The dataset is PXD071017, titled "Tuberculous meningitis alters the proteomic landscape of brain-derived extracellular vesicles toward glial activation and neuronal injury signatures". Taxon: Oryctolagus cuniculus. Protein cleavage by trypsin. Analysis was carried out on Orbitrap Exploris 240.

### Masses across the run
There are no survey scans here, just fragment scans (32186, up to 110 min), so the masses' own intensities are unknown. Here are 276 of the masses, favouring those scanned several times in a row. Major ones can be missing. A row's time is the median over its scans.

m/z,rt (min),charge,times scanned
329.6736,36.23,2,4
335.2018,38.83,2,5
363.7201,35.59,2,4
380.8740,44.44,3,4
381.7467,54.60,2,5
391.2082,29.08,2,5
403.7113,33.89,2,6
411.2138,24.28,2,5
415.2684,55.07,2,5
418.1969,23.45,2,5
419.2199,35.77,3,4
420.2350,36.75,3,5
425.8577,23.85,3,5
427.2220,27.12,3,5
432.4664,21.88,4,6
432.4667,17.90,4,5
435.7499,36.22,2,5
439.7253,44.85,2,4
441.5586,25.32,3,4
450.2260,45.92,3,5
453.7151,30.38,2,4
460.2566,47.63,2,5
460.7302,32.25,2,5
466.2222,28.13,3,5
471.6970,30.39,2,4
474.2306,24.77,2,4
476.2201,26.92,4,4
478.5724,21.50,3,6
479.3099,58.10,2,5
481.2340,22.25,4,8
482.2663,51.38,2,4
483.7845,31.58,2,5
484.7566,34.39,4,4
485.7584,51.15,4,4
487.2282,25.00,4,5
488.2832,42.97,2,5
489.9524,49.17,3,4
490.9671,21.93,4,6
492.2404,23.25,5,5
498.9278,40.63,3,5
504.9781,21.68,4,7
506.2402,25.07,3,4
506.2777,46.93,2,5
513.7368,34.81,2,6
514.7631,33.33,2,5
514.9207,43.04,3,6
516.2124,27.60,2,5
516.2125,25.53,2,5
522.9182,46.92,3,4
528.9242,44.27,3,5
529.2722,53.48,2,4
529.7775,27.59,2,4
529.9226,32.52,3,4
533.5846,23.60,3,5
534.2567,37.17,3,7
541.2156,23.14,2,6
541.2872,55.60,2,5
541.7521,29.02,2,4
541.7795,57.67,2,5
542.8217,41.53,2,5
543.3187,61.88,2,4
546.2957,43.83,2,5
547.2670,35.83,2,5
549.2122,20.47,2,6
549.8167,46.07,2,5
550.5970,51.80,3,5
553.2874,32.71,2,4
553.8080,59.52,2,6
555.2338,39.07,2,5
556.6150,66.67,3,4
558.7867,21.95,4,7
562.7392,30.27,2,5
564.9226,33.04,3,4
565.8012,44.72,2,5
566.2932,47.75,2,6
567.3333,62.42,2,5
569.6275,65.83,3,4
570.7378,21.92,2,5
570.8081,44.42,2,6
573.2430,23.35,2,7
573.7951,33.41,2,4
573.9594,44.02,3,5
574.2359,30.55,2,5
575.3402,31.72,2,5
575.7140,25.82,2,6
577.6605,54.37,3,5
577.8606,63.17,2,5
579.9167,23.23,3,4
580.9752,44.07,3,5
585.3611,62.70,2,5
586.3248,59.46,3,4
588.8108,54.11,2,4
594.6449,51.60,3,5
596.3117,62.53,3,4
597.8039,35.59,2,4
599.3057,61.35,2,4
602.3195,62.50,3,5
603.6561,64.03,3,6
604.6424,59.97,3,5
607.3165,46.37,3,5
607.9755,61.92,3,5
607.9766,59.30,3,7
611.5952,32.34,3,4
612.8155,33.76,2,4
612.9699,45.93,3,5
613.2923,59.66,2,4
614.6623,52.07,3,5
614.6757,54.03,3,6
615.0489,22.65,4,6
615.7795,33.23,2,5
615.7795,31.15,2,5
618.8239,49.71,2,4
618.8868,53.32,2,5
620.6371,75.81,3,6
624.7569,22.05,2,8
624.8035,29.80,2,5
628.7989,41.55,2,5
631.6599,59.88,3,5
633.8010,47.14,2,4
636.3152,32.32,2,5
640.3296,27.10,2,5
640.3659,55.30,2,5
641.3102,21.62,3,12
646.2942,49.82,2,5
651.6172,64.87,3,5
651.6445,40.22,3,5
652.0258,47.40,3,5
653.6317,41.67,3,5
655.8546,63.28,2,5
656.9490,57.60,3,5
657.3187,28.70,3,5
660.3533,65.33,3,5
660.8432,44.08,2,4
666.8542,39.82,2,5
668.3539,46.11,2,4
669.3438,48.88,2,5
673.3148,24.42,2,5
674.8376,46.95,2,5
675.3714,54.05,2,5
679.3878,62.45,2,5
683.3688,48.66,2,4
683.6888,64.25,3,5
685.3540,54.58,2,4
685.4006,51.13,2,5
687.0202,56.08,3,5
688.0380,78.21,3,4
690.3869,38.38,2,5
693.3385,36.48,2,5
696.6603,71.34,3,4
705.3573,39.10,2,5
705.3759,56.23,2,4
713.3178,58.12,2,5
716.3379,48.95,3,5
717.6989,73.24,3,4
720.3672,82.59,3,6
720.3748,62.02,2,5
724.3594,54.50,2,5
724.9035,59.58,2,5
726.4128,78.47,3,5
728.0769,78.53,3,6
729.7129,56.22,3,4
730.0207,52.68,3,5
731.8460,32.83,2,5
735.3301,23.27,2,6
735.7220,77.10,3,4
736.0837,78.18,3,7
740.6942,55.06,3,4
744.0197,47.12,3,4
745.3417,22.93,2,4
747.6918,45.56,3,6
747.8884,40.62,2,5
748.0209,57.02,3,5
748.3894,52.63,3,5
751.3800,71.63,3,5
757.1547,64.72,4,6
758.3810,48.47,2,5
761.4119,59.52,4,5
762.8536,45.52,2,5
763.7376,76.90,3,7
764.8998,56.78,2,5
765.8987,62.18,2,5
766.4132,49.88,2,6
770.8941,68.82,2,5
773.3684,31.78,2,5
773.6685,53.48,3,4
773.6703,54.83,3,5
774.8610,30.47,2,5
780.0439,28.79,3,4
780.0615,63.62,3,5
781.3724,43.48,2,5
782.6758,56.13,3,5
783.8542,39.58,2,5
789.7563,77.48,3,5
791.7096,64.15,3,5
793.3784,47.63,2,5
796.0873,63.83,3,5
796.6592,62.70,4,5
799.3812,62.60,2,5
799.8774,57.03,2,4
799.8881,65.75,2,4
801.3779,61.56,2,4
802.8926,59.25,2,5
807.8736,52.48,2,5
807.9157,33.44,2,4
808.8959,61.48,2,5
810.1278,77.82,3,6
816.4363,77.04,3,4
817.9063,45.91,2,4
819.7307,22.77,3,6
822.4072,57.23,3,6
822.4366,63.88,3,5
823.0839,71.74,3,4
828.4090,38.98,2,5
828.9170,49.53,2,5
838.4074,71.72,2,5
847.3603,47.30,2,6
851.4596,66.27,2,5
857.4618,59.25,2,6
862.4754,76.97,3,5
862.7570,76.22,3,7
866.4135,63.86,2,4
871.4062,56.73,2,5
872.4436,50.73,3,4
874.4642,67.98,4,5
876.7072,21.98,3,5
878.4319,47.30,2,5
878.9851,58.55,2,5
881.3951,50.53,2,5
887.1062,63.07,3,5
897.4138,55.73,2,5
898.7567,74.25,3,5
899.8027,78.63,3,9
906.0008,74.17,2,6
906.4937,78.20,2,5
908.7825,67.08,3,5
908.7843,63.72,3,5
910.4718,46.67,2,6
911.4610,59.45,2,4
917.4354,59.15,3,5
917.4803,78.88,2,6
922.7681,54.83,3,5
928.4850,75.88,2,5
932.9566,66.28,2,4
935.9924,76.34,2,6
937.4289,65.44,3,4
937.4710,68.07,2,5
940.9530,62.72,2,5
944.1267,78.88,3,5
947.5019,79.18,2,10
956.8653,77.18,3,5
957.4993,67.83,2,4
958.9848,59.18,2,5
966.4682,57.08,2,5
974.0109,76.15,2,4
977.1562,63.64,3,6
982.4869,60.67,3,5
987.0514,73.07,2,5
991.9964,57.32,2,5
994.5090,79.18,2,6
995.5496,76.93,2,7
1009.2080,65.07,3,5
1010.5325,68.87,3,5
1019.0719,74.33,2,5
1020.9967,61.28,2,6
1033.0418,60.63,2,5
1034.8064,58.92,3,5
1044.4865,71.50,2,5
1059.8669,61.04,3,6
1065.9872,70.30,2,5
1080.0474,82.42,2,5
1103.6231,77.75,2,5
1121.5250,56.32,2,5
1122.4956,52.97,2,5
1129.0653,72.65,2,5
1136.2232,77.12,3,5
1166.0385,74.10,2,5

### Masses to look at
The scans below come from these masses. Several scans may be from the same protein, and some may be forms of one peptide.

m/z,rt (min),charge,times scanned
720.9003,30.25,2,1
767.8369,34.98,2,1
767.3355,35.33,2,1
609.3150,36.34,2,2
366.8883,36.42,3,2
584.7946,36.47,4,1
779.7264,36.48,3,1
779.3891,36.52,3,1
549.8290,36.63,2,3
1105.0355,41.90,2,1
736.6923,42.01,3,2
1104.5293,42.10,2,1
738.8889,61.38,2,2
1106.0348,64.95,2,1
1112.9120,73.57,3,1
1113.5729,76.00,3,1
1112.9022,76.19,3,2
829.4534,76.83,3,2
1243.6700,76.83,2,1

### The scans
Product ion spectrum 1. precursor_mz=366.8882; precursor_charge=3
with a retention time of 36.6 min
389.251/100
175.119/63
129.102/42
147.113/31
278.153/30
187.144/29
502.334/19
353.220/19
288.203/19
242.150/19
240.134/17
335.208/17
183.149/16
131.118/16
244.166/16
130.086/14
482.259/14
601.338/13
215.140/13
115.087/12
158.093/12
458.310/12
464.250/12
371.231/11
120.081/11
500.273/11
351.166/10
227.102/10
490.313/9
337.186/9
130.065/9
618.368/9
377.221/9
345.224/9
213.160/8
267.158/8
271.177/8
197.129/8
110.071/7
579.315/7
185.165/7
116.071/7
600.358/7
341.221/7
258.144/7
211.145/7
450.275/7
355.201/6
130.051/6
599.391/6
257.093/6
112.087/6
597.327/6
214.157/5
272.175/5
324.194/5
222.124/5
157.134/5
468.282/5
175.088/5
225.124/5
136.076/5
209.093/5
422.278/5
Assigned peaks: 175.119 y1; 288.203 y2; 389.251 y3; 502.334 y4; 599.391 y5; 258.144 b2; 371.231 b3; 500.273 b4; 597.327 b5; 158.093 y1-NH3; 271.177 y2-NH3; 240.134 b2-H2O; 353.220 b3-H2O; 482.259 b4-H2O; 579.315 b5-H2O; 468.282 KLEP internal; 112.087 imm. R-NH3
Match: EKLEPITLR, very strong, 99%
From: Neuronal cell adhesion molecule (NRCAM, A0A5F9DCZ1)

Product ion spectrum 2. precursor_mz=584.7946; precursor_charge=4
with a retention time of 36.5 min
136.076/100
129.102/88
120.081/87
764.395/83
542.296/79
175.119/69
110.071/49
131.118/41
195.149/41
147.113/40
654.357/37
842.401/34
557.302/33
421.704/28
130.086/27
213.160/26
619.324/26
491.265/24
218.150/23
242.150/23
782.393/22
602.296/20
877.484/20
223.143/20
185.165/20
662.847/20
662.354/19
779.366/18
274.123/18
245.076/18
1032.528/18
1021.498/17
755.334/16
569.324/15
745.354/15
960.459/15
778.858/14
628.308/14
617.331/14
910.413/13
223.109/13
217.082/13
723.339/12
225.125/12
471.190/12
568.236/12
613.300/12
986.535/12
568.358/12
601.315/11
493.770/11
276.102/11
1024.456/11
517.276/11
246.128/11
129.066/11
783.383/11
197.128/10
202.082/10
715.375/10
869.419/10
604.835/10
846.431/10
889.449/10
Assigned peaks: 147.113 y1; 218.150 y2; 491.265 y4; 619.324 y5; 782.393 y6; 869.419 y7; 604.835 b11++; 662.354 b12++; 129.102 y1-H2O; 130.086 y1-NH3; 602.296 y5-NH3; 110.071 imm. H; 136.076 imm. Y
Match: KTLQITHVSEADSGSYQC[Carbamidomethyl]IAK, strong, 90%
From: Neuronal cell adhesion molecule (NRCAM, A0A5F9DCZ1)

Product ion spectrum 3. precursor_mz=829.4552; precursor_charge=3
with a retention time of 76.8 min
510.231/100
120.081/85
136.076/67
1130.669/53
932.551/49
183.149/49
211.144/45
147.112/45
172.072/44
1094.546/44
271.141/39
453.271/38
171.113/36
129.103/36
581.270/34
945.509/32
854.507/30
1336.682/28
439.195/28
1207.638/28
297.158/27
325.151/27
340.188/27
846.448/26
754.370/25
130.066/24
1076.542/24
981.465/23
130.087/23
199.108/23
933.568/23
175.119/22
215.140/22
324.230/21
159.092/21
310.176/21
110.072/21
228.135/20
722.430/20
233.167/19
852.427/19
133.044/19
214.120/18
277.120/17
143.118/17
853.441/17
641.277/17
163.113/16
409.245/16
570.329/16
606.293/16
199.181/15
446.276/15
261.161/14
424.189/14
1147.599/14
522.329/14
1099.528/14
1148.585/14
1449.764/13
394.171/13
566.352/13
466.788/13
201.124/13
Assigned peaks: 147.112 y1; 446.276 y3; 722.430 y5; 932.551 y7; 466.788 y7++; 1130.669 y9; 172.072 b2; 271.141 b3; 129.103 y1-H2O; 130.087 y1-NH3; 409.245 LPTP internal; 522.329 PTPII internal; 133.044 imm. C(cam); 136.076 imm. Y; 159.092 imm. W
Match: GNVLSLEC[Carbamidomethyl]IAEGLPTPIIYWIK, strong, 90%
From: Neuronal cell adhesion molecule (NRCAM, A0A5F9DCZ1)
Apparently also in the isolation window: LPLEILEFVQEAMK (2+, m/z 830.45): 211.144 b2; 324.230 b3; 453.271 b4; 606.293 y5; 852.427 y7; 1207.638 y10; 1336.682 y11; 1449.764 y12

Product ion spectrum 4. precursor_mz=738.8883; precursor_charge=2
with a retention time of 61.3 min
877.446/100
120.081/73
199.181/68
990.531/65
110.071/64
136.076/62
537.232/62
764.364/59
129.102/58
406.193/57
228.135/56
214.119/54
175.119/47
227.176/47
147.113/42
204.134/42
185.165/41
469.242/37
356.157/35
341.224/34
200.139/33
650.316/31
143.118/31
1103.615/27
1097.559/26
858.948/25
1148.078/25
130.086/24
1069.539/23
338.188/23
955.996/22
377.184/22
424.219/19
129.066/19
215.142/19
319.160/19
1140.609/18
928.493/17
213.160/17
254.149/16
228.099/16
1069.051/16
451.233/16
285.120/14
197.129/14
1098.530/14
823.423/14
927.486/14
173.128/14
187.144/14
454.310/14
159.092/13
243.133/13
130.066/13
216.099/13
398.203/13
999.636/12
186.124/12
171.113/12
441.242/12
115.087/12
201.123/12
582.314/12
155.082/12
Assigned peaks: 147.113 y1; 204.134 y2; 319.160 y3; 406.193 y4; 537.232 y5; 650.316 y6; 764.364 y7; 877.446 y8; 990.531 y9; 1103.615 y10; 129.066 b2; 216.099 b3; 129.102 y1-H2O; 130.086 y1-NH3; 186.124 y2-H2O; 356.157 b5-H2O; 469.242 b6-H2O; 1140.609 b12-H2O
Match: AGSGTLIINIMSDGK, very strong, 99%
From: Neuronal cell adhesion molecule (NRCAM, A0A5F9DCZ1)

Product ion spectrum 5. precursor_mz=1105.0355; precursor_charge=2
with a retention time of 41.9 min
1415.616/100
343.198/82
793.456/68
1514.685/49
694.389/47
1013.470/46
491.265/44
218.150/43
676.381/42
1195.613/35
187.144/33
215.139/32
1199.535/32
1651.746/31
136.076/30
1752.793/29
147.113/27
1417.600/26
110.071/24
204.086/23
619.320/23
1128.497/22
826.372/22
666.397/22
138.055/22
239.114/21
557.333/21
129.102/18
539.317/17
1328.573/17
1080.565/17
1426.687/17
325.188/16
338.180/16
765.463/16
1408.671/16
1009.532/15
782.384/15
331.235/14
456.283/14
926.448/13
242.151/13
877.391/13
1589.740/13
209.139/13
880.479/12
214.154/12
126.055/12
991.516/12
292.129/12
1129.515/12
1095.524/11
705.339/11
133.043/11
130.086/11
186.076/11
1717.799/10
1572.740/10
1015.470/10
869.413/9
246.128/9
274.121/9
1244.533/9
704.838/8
Assigned peaks: 147.113 y1; 218.150 y2; 331.235 y3; 491.265 y4; 619.320 y5; 782.384 y6; 869.413 y7; 926.448 y8; 1013.470 y9; 1128.497 y10; 1199.535 y11; 1328.573 y12; 1415.616 y13; 1514.685 y14; 1651.746 y15; 826.372 y15++; 1752.793 y16; 215.139 b2; 343.198 b3; 456.283 b4; 557.333 b5; 694.389 b6; 793.456 b7; 880.479 b8; 1009.532 b9; 1080.565 b10; 1195.613 b11; 1426.687 b14; 1589.740 b15; 1717.799 b16; 129.102 y1-H2O; 130.086 y1-NH3; 325.188 b3-H2O; 539.317 b5-H2O; 676.381 b6-H2O; 991.516 b9-H2O; 1408.671 b14-H2O; 704.838 b14-H2O++; 705.339 b14-NH3++; 1572.740 b15-NH3; 187.144 a2; 666.397 a6; 765.463 a7; 1095.524 parent-H2O++; 214.154 LQ-CO internal; 239.114 TH internal; 242.151 LQ internal; 246.128 C[Carbamidomethyl]I-CO internal; 274.121 C[Carbamidomethyl]I internal; 292.129 YQ internal; 338.180 THV internal; 110.071 imm. H; 133.043 imm. C(cam); 136.076 imm. Y
Match: TLQITHVSEADSGSYQC[Carbamidomethyl]IAK as its M+1 isotope, very strong, 99%
From: Neuronal cell adhesion molecule (NRCAM, A0A5F9DCZ1)

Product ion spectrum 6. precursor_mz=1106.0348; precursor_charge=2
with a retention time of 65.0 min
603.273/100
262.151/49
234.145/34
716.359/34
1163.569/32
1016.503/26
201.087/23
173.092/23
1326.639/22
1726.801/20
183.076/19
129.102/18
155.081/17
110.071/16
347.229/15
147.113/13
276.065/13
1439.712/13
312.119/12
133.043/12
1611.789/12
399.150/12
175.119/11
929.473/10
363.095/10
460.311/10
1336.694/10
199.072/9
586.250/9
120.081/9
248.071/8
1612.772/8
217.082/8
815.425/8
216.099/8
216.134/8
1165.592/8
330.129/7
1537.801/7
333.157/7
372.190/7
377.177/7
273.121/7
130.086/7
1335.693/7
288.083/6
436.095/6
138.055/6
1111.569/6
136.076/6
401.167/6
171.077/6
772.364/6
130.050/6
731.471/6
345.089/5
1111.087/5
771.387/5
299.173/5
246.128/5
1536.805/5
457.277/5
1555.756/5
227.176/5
Assigned peaks: 175.119 y1; 262.151 y2; 377.177 y3; 603.273 y5; 716.359 y6; 815.425 y7; 929.473 y8; 1016.503 y9; 1163.569 y10; 1326.639 y11; 1439.712 y12; 1611.789 y14; 1726.801 y15; 372.190 b4; 586.250 y5-NH3; 216.099 SQ internal; 273.121 SQG internal; 288.083 N[Deamidated]GD internal; 299.173 QGL internal; 401.167 LN[Deamidated]GD internal; 120.081 imm. F; 136.076 imm. Y
Match: VSQGLN[Deamidated]GDLYFSNVLPEDSR, strong, 95%
From: Neuronal cell adhesion molecule (NRCAM, A0A5F9DCZ1)

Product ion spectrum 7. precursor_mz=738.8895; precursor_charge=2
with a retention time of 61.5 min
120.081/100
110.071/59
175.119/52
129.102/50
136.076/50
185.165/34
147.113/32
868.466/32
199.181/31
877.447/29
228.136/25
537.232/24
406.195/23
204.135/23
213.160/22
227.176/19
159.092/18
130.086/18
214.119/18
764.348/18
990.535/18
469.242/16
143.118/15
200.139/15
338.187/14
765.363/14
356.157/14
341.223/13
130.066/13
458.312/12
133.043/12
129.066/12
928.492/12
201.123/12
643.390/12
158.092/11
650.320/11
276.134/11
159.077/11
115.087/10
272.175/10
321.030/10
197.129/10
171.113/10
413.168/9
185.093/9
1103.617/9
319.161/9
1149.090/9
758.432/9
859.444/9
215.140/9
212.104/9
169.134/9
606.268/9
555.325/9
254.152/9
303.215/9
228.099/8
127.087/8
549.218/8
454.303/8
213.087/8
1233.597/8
Same precursor as scan 4 and at about the same time. Recurring here: scan 4's y2, y3, y4, y5, y6, y8, y9 and y10.
Assigned peaks: 147.113 y1; 204.135 y2; 319.161 y3; 406.195 y4; 537.232 y5; 650.320 y6; 877.447 y8; 990.535 y9; 1103.617 y10; 129.066 b2; 129.102 y1-H2O; 130.086 y1-NH3; 859.444 y8-H2O; 356.157 b5-H2O; 469.242 b6-H2O; 454.303 LIIN internal
Match: AGSGTLIINIMSDGK, very strong, 99%
From: Neuronal cell adhesion molecule (NRCAM, A0A5F9DCZ1)

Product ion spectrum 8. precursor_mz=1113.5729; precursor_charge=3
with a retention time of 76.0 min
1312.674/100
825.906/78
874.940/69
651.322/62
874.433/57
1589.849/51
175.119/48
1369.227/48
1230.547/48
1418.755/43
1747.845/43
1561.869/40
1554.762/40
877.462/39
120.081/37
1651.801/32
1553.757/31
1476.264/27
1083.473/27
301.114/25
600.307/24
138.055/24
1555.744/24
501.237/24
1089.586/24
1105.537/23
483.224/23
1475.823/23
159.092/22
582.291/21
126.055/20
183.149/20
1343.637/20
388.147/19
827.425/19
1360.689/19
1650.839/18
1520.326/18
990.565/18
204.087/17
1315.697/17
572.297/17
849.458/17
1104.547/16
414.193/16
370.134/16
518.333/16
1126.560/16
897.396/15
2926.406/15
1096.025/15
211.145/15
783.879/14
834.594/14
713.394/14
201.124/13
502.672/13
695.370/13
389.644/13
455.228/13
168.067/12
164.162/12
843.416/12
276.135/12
Assigned peaks: 175.119 y1; 651.322 y5; 897.396 y7; 1083.473 y8; 1230.547 y9; 1343.637 y10; 1553.757 y12; 1650.839 y13; 825.906 y13++; 1747.845 y14; 874.433 y14++; 1312.674 y22++; 1369.227 y23++; 1418.755 y24++; 301.114 b3; 388.147 b4; 501.237 b5; 600.307 b6; 713.394 b7; 1126.560 b10; 1589.849 b15; 1360.689 y23-NH3++; 370.134 b4-H2O; 483.224 b5-H2O; 582.291 b6-H2O; 695.370 b7-H2O; 1561.869 a15; 183.149 LP-CO internal; 201.124 SL internal; 211.145 LP internal; 276.135 FQ internal; 414.193 PC[Carbamidomethyl]R internal; 518.333 PPPII internal; 120.081 imm. F; 159.092 imm. W; 874.940 y14++ iso1; 1554.762 y12 iso1
Match: N[Deamidated]GQSLVLPC[Carbamidomethyl]RPPVGLPPPIIFWMDNSFQR as its M+2 isotope, strong, 85%
From: Neuronal cell adhesion molecule (NRCAM, A0A5F9DCZ1)

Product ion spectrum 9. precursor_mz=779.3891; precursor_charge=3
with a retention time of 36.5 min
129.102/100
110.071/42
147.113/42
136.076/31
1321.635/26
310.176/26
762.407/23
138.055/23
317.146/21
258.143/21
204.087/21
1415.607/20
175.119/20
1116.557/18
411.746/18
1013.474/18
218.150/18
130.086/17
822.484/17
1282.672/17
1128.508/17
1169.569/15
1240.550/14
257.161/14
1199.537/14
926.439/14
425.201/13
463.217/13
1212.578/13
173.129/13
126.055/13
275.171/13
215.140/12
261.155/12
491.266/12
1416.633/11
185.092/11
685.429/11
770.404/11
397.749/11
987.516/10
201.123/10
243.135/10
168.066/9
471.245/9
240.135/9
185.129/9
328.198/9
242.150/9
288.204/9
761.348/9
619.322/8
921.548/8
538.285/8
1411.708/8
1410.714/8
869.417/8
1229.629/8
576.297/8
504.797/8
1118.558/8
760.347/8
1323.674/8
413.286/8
Same neutral mass as scan 2, in a different charge state and at about the same time. Shared peaks include that scan's y1, y2, y4, y5 and y7.
Assigned peaks: 147.113 y1; 218.150 y2; 491.266 y4; 619.322 y5; 869.417 y7; 926.439 y8; 1013.474 y9; 1128.508 y10; 1199.537 y11; 1415.607 y13; 685.429 b6; 822.484 b7; 411.746 b7++; 921.548 b8; 504.797 b9++; 1323.674 b12; 1410.714 b13; 129.102 y1-H2O; 130.086 y1-NH3; 201.123 y2-NH3; 110.071 imm. H; 136.076 imm. Y; 1411.708 b13 iso1
Match: KTLQITHVSEADSGSYQC[Carbamidomethyl]IAK, very strong, 99%
From: Neuronal cell adhesion molecule (NRCAM, A0A5F9DCZ1)
Apparently also in the isolation window: KGAAIEALNDGELQK (2+, m/z 778.92): 257.161 b3; 275.171 y2; 328.198 b4; 987.516 y9; 1116.557 y10; 1282.672 b13

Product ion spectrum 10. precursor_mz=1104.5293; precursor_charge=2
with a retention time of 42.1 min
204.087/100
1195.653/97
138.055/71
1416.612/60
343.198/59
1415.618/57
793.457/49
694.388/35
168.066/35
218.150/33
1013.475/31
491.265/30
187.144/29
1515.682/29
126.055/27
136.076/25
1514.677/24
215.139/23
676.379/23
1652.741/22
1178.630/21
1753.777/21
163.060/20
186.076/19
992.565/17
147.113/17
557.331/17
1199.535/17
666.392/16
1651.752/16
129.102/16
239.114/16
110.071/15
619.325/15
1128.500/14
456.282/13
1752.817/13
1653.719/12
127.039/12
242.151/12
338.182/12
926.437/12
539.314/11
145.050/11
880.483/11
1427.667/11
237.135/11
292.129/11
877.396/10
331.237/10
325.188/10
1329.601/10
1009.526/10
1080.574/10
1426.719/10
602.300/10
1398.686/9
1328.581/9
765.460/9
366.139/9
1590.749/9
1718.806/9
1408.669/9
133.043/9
Compared with scan 9, this peptide measures about 128.10 Da lighter. The peaks in common include scan 9's y2, y4, y5, y8, y9, y10, y11 and y13. Moved by the same mass: scan 9's b6 to 557.331 (b5 here), b7 to 694.388 (b6 here), b8 to 793.457 (b7 here).
Assigned peaks: 147.113 y1; 218.150 y2; 331.237 y3; 491.265 y4; 619.325 y5; 926.437 y8; 1013.475 y9; 1128.500 y10; 1199.535 y11; 1328.581 y12; 1415.618 y13; 1514.677 y14; 1651.752 y15; 215.139 b2; 343.198 b3; 456.282 b4; 557.331 b5; 694.388 b6; 793.457 b7; 880.483 b8; 1009.526 b9; 1080.574 b10; 129.102 y1-H2O; 602.300 y5-NH3; 325.188 b3-H2O; 539.314 b5-H2O; 676.379 b6-H2O; 1408.669 b14-H2O; 187.144 a2; 666.392 a6; 765.460 a7; 237.135 HV internal; 239.114 TH internal; 242.151 LQ internal; 292.129 YQ internal; 338.182 THV internal; 110.071 imm. H; 133.043 imm. C(cam); 136.076 imm. Y; 1416.612 y13 iso1; 1515.682 y14 iso1; 1652.741 y15 iso1
Match: TLQITHVSEADSGSYQC[Carbamidomethyl]IAK, very strong, 99%
From: Neuronal cell adhesion molecule (NRCAM, A0A5F9DCZ1)

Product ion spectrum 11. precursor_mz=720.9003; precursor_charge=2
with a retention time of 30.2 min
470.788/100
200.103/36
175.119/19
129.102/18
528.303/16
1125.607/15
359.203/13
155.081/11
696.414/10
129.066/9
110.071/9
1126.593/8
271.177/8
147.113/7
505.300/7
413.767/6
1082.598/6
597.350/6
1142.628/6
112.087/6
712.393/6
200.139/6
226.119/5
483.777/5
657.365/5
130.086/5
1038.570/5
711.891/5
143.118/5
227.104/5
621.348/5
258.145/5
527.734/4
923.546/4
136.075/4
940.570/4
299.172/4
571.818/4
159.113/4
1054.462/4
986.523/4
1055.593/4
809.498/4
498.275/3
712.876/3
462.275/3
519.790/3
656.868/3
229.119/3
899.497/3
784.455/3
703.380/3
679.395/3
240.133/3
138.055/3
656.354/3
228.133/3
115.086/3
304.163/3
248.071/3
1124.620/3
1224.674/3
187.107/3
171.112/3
Assigned peaks: 175.119 y1; 359.203 y3; 413.767 y7++; 940.570 y8; 470.788 y8++; 1055.593 y9; 528.303 y9++; 1142.628 y10; 571.818 y10++; 621.348 y11++; 656.868 y12++; 129.066 b2; 200.103 b3; 299.172 b4; 1082.598 b11; 498.275 y4-NH3; 597.350 y5-NH3; 696.414 y6-NH3; 809.498 y7-NH3; 923.546 y8-NH3; 462.275 y8-NH3++; 1038.570 y9-NH3; 519.790 y9-NH3++; 1124.620 y10-H2O; 1125.607 y10-NH3; 1224.674 y11-NH3; 271.177 a4; 711.891 parent-H2O++; 712.393 parent-NH3++; 143.118 AV-CO internal; 159.113 VS-CO internal; 171.112 AV internal; 187.107 VS internal; 200.139 NI-CO internal; 228.133 NI internal; 240.133 AVS-H2O internal; 258.145 AVS internal; 112.087 imm. R-NH3; 657.365 y12++ iso1
Match: GAAVSN[Deamidated]NIVVRPSR, very strong, 99%
From: Neuronal cell adhesion molecule (NRCAM, A0A5F9DCZ1)

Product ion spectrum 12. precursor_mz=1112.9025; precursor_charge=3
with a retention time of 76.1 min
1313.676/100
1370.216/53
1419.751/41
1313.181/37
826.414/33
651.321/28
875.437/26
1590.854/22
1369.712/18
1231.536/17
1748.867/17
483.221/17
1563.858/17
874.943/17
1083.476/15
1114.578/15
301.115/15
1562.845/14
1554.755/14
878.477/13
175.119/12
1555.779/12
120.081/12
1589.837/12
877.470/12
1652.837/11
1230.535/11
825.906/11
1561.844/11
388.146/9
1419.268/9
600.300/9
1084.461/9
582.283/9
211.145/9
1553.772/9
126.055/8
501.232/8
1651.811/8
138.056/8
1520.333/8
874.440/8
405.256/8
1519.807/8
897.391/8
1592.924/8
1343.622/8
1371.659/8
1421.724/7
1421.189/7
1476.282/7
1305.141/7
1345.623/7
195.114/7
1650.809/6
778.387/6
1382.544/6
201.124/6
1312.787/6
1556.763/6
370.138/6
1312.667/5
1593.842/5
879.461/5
Assigned peaks: 175.119 y1; 651.321 y5; 897.391 y7; 1083.476 y8; 1230.535 y9; 1343.622 y10; 1553.772 y12; 1650.809 y13; 825.906 y13++; 874.440 y14++; 1312.667 y22++; 301.115 b3; 388.146 b4; 501.232 b5; 600.300 b6; 1419.751 b13; 1589.837 b15; 370.138 b4-H2O; 483.221 b5-H2O; 582.283 b6-H2O; 120.081 imm. F; 874.943 y14++ iso1; 875.437 y14++ iso2; 1590.854 b15 iso1; 1651.811 y13 iso1
Match: N[Deamidated]GQSLVLPC[Carbamidomethyl]RPPVGLPPPIIFWMDNSFQR, very strong, 98%
From: Neuronal cell adhesion molecule (NRCAM, A0A5F9DCZ1)

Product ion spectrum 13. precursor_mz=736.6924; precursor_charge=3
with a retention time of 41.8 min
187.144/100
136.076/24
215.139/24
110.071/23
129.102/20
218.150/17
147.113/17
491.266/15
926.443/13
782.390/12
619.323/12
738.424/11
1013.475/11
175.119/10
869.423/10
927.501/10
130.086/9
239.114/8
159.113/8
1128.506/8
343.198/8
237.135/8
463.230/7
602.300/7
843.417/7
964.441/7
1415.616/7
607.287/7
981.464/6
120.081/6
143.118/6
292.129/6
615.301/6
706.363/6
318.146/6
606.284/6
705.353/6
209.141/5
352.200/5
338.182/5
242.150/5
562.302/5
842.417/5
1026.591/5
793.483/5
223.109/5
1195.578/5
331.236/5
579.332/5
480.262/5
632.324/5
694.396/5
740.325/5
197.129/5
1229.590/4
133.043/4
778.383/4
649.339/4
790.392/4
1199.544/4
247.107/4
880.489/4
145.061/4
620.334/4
Same neutral mass as scan 10, in a different charge state and at about the same time. Shared peaks include that scan's y3, y4, y5, y8, y9, y10, y11 and y13.
Assigned peaks: 147.113 y1; 218.150 y2; 331.236 y3; 491.266 y4; 619.323 y5; 782.390 y6; 869.423 y7; 926.443 y8; 1013.475 y9; 1128.506 y10; 1199.544 y11; 1415.616 y13; 215.139 b2; 343.198 b3; 694.396 b6; 880.489 b8; 129.102 y1-H2O; 130.086 y1-NH3; 602.300 y5-NH3; 197.129 b2-H2O; 187.144 a2; 145.061 SG internal; 209.141 HV-CO internal; 237.135 HV internal; 239.114 TH internal; 242.150 LQ internal; 292.129 YQ internal; 338.182 THV internal; 352.200 ITH internal; 480.262 QITH internal; 110.071 imm. H; 133.043 imm. C(cam); 136.076 imm. Y
Match: TLQITHVSEADSGSYQC[Carbamidomethyl]IAK, very strong, 99%
From: Neuronal cell adhesion molecule (NRCAM, A0A5F9DCZ1)

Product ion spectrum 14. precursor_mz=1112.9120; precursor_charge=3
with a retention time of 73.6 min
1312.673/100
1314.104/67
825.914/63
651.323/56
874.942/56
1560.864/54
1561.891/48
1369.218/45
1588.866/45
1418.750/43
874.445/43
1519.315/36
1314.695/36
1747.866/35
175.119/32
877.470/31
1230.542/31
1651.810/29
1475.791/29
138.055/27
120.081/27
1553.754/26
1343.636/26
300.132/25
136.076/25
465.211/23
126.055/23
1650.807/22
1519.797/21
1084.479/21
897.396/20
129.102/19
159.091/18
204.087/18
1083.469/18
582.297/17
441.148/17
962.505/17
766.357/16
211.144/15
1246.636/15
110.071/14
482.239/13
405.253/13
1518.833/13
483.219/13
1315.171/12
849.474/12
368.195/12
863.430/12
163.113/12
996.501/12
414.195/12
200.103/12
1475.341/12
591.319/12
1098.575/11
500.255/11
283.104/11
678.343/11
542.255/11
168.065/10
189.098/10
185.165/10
Assigned peaks: 175.119 y1; 651.323 y5; 766.357 y6; 897.396 y7; 1083.469 y8; 1230.542 y9; 1343.636 y10; 1553.754 y12; 1650.807 y13; 825.914 y13++; 1747.866 y14; 874.445 y14++; 1312.673 y22++; 1369.218 y23++; 300.132 b3; 500.255 b5; 1418.750 b13; 1475.791 b14; 1588.866 b15; 283.104 b3-NH3; 482.239 b5-H2O; 483.219 b5-NH3; 582.297 b6-NH3; 211.144 LP internal; 405.253 LPPP internal; 414.195 PC[Carbamidomethyl]R internal; 120.081 imm. F; 159.091 imm. W; 874.942 y14++ iso1; 1084.479 y8 iso1; 1651.810 y13 iso1
Match: NGQSLVLPC[Carbamidomethyl]RPPVGLPPPIIFWMDNSFQR as its M+1 isotope, very strong, 99%
From: Neuronal cell adhesion molecule (NRCAM, A0A5F9DCZ1)

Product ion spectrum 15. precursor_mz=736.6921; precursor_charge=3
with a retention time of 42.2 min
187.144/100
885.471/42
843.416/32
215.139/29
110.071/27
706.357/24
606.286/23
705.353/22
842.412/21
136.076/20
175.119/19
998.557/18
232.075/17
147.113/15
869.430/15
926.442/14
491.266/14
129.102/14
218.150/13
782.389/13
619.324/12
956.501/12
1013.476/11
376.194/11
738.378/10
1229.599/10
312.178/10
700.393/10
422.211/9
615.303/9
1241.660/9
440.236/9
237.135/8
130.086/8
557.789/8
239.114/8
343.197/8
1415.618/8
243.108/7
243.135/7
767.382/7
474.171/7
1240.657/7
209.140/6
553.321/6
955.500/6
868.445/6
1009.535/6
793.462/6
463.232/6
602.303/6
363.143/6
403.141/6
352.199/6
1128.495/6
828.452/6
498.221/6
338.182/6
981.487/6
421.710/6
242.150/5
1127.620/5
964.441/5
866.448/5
Same precursor as scan 13 and at about the same time. The peaks in common include scan 13's y4, y5, y6, y7, y8, y9, y10 and y13.
Assigned peaks: 147.113 y1; 218.150 y2; 491.266 y4; 619.324 y5; 782.389 y6; 869.430 y7; 926.442 y8; 1013.476 y9; 1128.495 y10; 1415.618 y13; 215.139 b2; 343.197 b3; 793.462 b7; 1009.535 b9; 129.102 y1-H2O; 130.086 y1-NH3; 602.303 y5-NH3; 187.144 a2; 209.140 HV-CO internal; 237.135 HV internal; 239.114 TH internal; 242.150 LQ internal; 338.182 THV internal; 352.199 ITH internal; 110.071 imm. H; 136.076 imm. Y
Match: TLQITHVSEADSGSYQC[Carbamidomethyl]IAK, very strong, 99%
From: Neuronal cell adhesion molecule (NRCAM, A0A5F9DCZ1)

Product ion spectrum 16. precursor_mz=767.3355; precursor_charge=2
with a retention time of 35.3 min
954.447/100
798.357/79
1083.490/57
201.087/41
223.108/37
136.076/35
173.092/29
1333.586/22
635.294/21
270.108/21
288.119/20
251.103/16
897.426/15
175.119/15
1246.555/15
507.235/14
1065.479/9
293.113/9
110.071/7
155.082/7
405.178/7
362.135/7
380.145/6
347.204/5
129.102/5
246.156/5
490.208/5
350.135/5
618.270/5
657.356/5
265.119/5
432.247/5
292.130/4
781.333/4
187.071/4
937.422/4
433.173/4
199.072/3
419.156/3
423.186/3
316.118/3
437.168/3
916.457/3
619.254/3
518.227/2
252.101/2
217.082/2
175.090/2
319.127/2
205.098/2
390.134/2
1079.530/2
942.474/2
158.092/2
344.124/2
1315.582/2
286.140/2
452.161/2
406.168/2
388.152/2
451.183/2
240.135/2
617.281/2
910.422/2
Assigned peaks: 175.119 y1; 246.156 y2; 347.204 y3; 507.235 y4; 635.294 y5; 798.357 y6; 897.426 y7; 954.447 y8; 1083.490 y9; 1246.555 y10; 1333.586 y11; 201.087 b2; 288.119 b3; 451.183 b4; 158.092 y1-NH3; 490.208 y4-NH3; 617.281 y5-H2O; 618.270 y5-NH3; 781.333 y6-NH3; 937.422 y8-NH3; 1065.479 y9-H2O; 1315.582 y11-H2O; 270.108 b3-H2O; 433.173 b4-H2O; 173.092 a2; 423.186 a4; 187.071 EG internal; 199.072 ES-H2O internal; 217.082 ES internal; 223.108 SY-CO internal; 251.103 SY internal; 265.119 YE-CO internal; 286.140 EGV internal; 292.130 YQ internal; 293.113 YE internal; 350.135 YEG internal; 362.135 ESY-H2O internal; 380.145 ESY internal; 437.168 SYEG internal; 452.161 YQC[Carbamidomethyl] internal; 136.076 imm. Y
Match: AESYEGVYQC[Carbamidomethyl]TAR, very strong, 99%
From: Neuronal cell adhesion molecule (NRCAM, A0A5F9DCZ1)

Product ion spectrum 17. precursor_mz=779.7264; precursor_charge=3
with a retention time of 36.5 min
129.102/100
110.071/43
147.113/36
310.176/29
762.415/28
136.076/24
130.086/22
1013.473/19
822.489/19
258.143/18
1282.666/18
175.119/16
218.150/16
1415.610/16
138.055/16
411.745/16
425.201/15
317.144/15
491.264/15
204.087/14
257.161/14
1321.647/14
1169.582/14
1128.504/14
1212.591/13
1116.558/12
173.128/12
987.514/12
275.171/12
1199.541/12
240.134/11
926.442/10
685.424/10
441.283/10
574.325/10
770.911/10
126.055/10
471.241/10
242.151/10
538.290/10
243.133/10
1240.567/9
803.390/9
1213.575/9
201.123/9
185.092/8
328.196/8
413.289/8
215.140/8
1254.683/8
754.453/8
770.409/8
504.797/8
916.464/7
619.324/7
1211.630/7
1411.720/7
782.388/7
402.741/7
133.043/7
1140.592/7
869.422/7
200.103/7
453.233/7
Assigned peaks: 147.113 y1; 218.150 y2; 491.264 y4; 619.324 y5; 782.388 y6; 869.422 y7; 926.442 y8; 1013.473 y9; 1128.504 y10; 1199.541 y11; 1415.610 y13; 685.424 b6; 822.489 b7; 411.745 b7++; 504.797 b9++; 129.102 y1-H2O; 130.086 y1-NH3; 201.123 y2-NH3; 402.741 b7-H2O++; 110.071 imm. H; 133.043 imm. C(cam); 136.076 imm. Y
Match: KTLQITHVSEADSGSYQC[Carbamidomethyl]IAK as its M+1 isotope, very strong, 99%
From: Neuronal cell adhesion molecule (NRCAM, A0A5F9DCZ1)

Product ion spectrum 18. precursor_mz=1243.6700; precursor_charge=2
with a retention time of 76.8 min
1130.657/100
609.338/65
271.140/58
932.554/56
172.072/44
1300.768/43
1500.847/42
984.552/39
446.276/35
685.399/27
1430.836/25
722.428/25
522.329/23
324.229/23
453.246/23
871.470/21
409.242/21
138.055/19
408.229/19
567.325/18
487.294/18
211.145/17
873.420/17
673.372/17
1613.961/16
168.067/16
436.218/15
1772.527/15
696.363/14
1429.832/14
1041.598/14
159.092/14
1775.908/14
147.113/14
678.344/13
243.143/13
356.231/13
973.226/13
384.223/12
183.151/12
Same neutral mass as scan 3, at another charge and at about the same time. Recurring here: that scan's b2, b3, y1, y3, y5, y7 and y9.
Assigned peaks: 147.113 y1; 446.276 y3; 609.338 y4; 722.428 y5; 932.554 y7; 1130.657 y9; 1300.768 y11; 1429.832 y12; 1500.847 y13; 1613.961 y14; 172.072 b2; 271.140 b3; 384.223 b4; 873.420 b8; 453.246 b5-H2O; 567.325 b6-NH3; 696.363 b7-NH3; 243.143 a3; 356.231 a4; 211.145 LP internal; 324.229 PII internal; 409.242 LPTP internal; 487.294 PIIY internal; 522.329 PTPII internal; 673.372 PIIYW internal; 159.092 imm. W; 1430.836 y12 iso1
Match: GNVLSLEC[Carbamidomethyl]IAEGLPTPIIYWIK, very strong, 99%
From: Neuronal cell adhesion molecule (NRCAM, A0A5F9DCZ1)

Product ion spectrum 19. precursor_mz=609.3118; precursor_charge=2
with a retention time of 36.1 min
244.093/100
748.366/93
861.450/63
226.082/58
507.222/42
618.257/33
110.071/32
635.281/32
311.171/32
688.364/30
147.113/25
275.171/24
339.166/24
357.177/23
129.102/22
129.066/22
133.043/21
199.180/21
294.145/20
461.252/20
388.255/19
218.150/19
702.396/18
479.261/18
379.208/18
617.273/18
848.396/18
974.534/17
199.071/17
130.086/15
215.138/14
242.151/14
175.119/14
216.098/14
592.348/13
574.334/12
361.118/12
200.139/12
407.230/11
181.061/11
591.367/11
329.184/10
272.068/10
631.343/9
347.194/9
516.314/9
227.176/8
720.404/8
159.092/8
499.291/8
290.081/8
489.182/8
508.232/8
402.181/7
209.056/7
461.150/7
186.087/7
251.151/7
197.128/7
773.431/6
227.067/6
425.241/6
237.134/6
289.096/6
Assigned peaks: 147.113 y1; 218.150 y2; 347.194 y3; 507.222 y4; 635.281 y5; 748.366 y6; 861.450 y7; 974.534 y8; 244.093 b2; 357.177 b3; 129.102 y1-H2O; 130.086 y1-NH3; 200.139 y2-H2O; 617.273 y5-H2O; 618.257 y5-NH3; 479.261 y8-NH3++; 226.082 b2-H2O; 227.067 b2-NH3; 339.166 b3-H2O; 216.098 a2; 329.184 a3; 199.180 II-CO internal; 227.176 II internal; 242.151 IQ internal; 272.068 C[Carbamidomethyl]E-H2O internal; 289.096 QC[Carbamidomethyl] internal; 290.081 C[Carbamidomethyl]E internal; 361.118 C[Carbamidomethyl]EA internal; 402.181 IQC[Carbamidomethyl] internal; 133.043 imm. C(cam)
Match: ENIIIQC[Carbamidomethyl]EAK, very strong, 99%
From: Neuronal cell adhesion molecule (NRCAM, A0A5F9DCZ1)

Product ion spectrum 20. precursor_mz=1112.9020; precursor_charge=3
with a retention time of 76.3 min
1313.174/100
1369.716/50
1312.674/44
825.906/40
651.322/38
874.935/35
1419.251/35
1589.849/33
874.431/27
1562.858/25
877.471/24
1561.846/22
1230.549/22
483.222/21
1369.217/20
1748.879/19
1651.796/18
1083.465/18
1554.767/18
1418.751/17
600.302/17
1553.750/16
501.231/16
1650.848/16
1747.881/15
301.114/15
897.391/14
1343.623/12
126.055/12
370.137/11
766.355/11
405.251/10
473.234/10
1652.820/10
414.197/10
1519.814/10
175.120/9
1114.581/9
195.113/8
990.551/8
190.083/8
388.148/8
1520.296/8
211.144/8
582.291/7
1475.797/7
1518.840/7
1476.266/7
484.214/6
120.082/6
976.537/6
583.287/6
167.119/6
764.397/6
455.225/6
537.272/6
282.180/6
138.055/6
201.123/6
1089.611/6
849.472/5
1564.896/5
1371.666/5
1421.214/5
The same precursor as scan 12 and at about the same time. Recurring here: that scan's y7, y8, y9, y10, y12, y13++, y14++ and y22++.
Assigned peaks: 175.120 y1; 537.272 y4; 651.322 y5; 766.355 y6; 897.391 y7; 1083.465 y8; 1230.549 y9; 1343.623 y10; 1553.750 y12; 825.906 y13++; 1747.881 y14; 874.431 y14++; 1312.674 y22++; 1369.217 y23++; 1418.751 y24++; 301.114 b3; 388.148 b4; 501.231 b5; 600.302 b6; 1589.849 b15; 370.137 b4-H2O; 483.222 b5-H2O; 582.291 b6-H2O; 473.234 a5; 1561.846 a15; 167.119 PP-CO internal; 195.113 PP internal; 201.123 SL internal; 211.144 LP internal; 405.251 LPPP internal; 120.082 imm. F; 874.935 y14++ iso1; 1313.174 y22++ iso1; 1369.716 y23++ iso1; 1419.251 y24++ iso1; 1562.858 a15 iso1; 1748.879 y14 iso1
Match: N[Deamidated]GQSLVLPC[Carbamidomethyl]RPPVGLPPPIIFWMDNSFQR, strong, 95%
From: Neuronal cell adhesion molecule (NRCAM, A0A5F9DCZ1)

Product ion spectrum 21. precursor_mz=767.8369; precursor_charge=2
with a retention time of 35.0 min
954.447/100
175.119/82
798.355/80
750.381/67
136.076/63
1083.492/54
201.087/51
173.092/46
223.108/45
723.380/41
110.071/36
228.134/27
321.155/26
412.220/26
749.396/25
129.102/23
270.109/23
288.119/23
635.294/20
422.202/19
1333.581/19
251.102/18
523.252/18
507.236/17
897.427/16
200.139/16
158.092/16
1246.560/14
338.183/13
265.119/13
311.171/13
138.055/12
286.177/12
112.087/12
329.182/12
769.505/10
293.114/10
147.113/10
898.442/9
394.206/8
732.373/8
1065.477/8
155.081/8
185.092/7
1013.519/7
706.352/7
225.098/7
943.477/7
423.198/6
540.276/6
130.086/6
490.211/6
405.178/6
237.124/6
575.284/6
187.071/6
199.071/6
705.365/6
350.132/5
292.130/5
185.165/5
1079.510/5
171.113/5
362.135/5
Assigned peaks: 175.119 y1; 507.236 y4; 635.294 y5; 798.355 y6; 897.427 y7; 954.447 y8; 1083.492 y9; 1246.560 y10; 1333.581 y11; 201.087 b2; 288.119 b3; 158.092 y1-NH3; 490.211 y4-NH3; 1065.477 y9-H2O; 270.109 b3-H2O; 173.092 a2; 187.071 EG internal; 223.108 SY-CO internal; 251.102 SY internal; 265.119 YE-CO internal; 292.130 YQ internal; 293.114 YE internal; 112.087 imm. R-NH3; 136.076 imm. Y
Match: AESYEGVYQC[Carbamidomethyl]TAR as its M+1 isotope, very strong, 99%
From: Neuronal cell adhesion molecule (NRCAM, A0A5F9DCZ1)

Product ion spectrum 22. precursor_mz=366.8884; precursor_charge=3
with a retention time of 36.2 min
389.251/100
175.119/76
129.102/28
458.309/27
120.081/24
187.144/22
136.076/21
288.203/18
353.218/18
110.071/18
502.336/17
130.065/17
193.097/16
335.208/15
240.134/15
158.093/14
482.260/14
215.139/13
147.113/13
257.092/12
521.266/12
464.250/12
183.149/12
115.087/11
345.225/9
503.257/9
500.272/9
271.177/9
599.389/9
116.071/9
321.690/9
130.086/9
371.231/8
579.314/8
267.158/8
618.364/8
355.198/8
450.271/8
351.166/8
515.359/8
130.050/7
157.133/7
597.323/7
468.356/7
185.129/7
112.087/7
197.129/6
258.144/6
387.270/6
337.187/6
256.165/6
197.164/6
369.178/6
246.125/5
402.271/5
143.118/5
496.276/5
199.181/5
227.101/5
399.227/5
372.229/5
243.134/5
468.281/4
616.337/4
Same precursor as scan 1 and at about the same time. Recurring here: that scan's b3, b4, b5, y1, y2, y3, y4 and y5.
Assigned peaks: 175.119 y1; 288.203 y2; 389.251 y3; 502.336 y4; 599.389 y5; 258.144 b2; 371.231 b3; 500.272 b4; 597.323 b5; 158.093 y1-NH3; 271.177 y2-NH3; 372.229 y3-NH3; 240.134 b2-H2O; 353.218 b3-H2O; 482.260 b4-H2O; 579.314 b5-H2O; 187.144 IT-CO internal; 197.129 IT-H2O internal; 215.139 IT internal; 227.101 EP internal; 243.134 LE internal; 468.281 KLEP internal; 112.087 imm. R-NH3
Match: EKLEPITLR, very strong, 99%
From: Neuronal cell adhesion molecule (NRCAM, A0A5F9DCZ1)

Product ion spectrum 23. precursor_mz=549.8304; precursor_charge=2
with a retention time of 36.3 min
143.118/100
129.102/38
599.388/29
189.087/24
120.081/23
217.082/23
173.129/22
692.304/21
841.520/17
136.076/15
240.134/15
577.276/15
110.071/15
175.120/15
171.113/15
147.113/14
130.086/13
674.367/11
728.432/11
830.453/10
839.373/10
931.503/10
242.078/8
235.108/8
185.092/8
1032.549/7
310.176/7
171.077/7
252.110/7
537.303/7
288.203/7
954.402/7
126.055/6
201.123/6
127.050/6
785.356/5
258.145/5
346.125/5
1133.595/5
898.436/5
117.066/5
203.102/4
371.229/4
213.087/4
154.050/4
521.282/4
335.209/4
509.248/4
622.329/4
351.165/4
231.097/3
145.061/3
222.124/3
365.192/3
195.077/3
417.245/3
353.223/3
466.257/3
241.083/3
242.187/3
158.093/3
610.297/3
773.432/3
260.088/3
Same neutral mass as scan 22, in a different charge state and at about the same time. Shared peaks include that scan's b2, b3, y1, y2 and y5.
Assigned peaks: 175.120 y1; 288.203 y2; 599.388 y5; 728.432 y6; 841.520 y7; 258.145 b2; 371.229 b3; 158.093 y1-NH3; 240.134 b2-H2O; 353.223 b3-H2O
Match: EKLEPITLR, very strong, 99%
From: Neuronal cell adhesion molecule (NRCAM, A0A5F9DCZ1)
Apparently also in the isolation window: GSDFDC[Carbamidomethyl]ELR (2+, m/z 549.73): 145.061 b2; 260.088 b3; 417.245 y3; 577.276 y4; 692.304 y5; 839.373 y6; 954.402 y7

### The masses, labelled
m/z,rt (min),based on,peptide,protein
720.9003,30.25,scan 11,GAAVSN[Deamidated]NIVVRPSR,NRCAM
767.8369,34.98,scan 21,AESYEGVYQC[Carbamidomethyl]TAR as its M+1 isotope,NRCAM
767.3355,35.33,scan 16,AESYEGVYQC[Carbamidomethyl]TAR,NRCAM
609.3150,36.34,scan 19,ENIIIQC[Carbamidomethyl]EAK,NRCAM
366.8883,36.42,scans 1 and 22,EKLEPITLR,NRCAM
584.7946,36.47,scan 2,KTLQITHVSEADSGSYQC[Carbamidomethyl]IAK,NRCAM
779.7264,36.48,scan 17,KTLQITHVSEADSGSYQC[Carbamidomethyl]IAK as its M+1 isotope,NRCAM
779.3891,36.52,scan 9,KTLQITHVSEADSGSYQC[Carbamidomethyl]IAK,NRCAM
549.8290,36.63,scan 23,EKLEPITLR,NRCAM
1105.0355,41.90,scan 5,TLQITHVSEADSGSYQC[Carbamidomethyl]IAK as its M+1 isotope,NRCAM
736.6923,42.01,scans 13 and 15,TLQITHVSEADSGSYQC[Carbamidomethyl]IAK,NRCAM
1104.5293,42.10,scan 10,TLQITHVSEADSGSYQC[Carbamidomethyl]IAK,NRCAM
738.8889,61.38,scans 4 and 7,AGSGTLIINIMSDGK,NRCAM
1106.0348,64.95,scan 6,VSQGLN[Deamidated]GDLYFSNVLPEDSR,NRCAM
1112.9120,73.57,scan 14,NGQSLVLPC[Carbamidomethyl]RPPVGLPPPIIFWMDNSFQR as its M+1 isotope,NRCAM
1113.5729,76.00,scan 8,N[Deamidated]GQSLVLPC[Carbamidomethyl]RPPVGLPPPIIFWMDNSFQR as its M+2 isotope,NRCAM
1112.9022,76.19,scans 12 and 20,N[Deamidated]GQSLVLPC[Carbamidomethyl]RPPVGLPPPIIFWMDNSFQR,NRCAM
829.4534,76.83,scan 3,GNVLSLEC[Carbamidomethyl]IAEGLPTPIIYWIK,NRCAM
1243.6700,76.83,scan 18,GNVLSLEC[Carbamidomethyl]IAEGLPTPIIYWIK,NRCAM

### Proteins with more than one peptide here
- Scans 1, 2, 3, 4, 5, 6, 7, 8, 9, 10, 11, 12, 13, 14, 15, 16, 17, 18, 19, 20, 21, 22 and 23: 10 peptides of Neuronal cell adhesion molecule (NRCAM, A0A5F9DCZ1). These scans cover residues 62-71, 99-126, 130-143, 150-187, 194-213, 285-306 and 323-343 of its 1305 residues.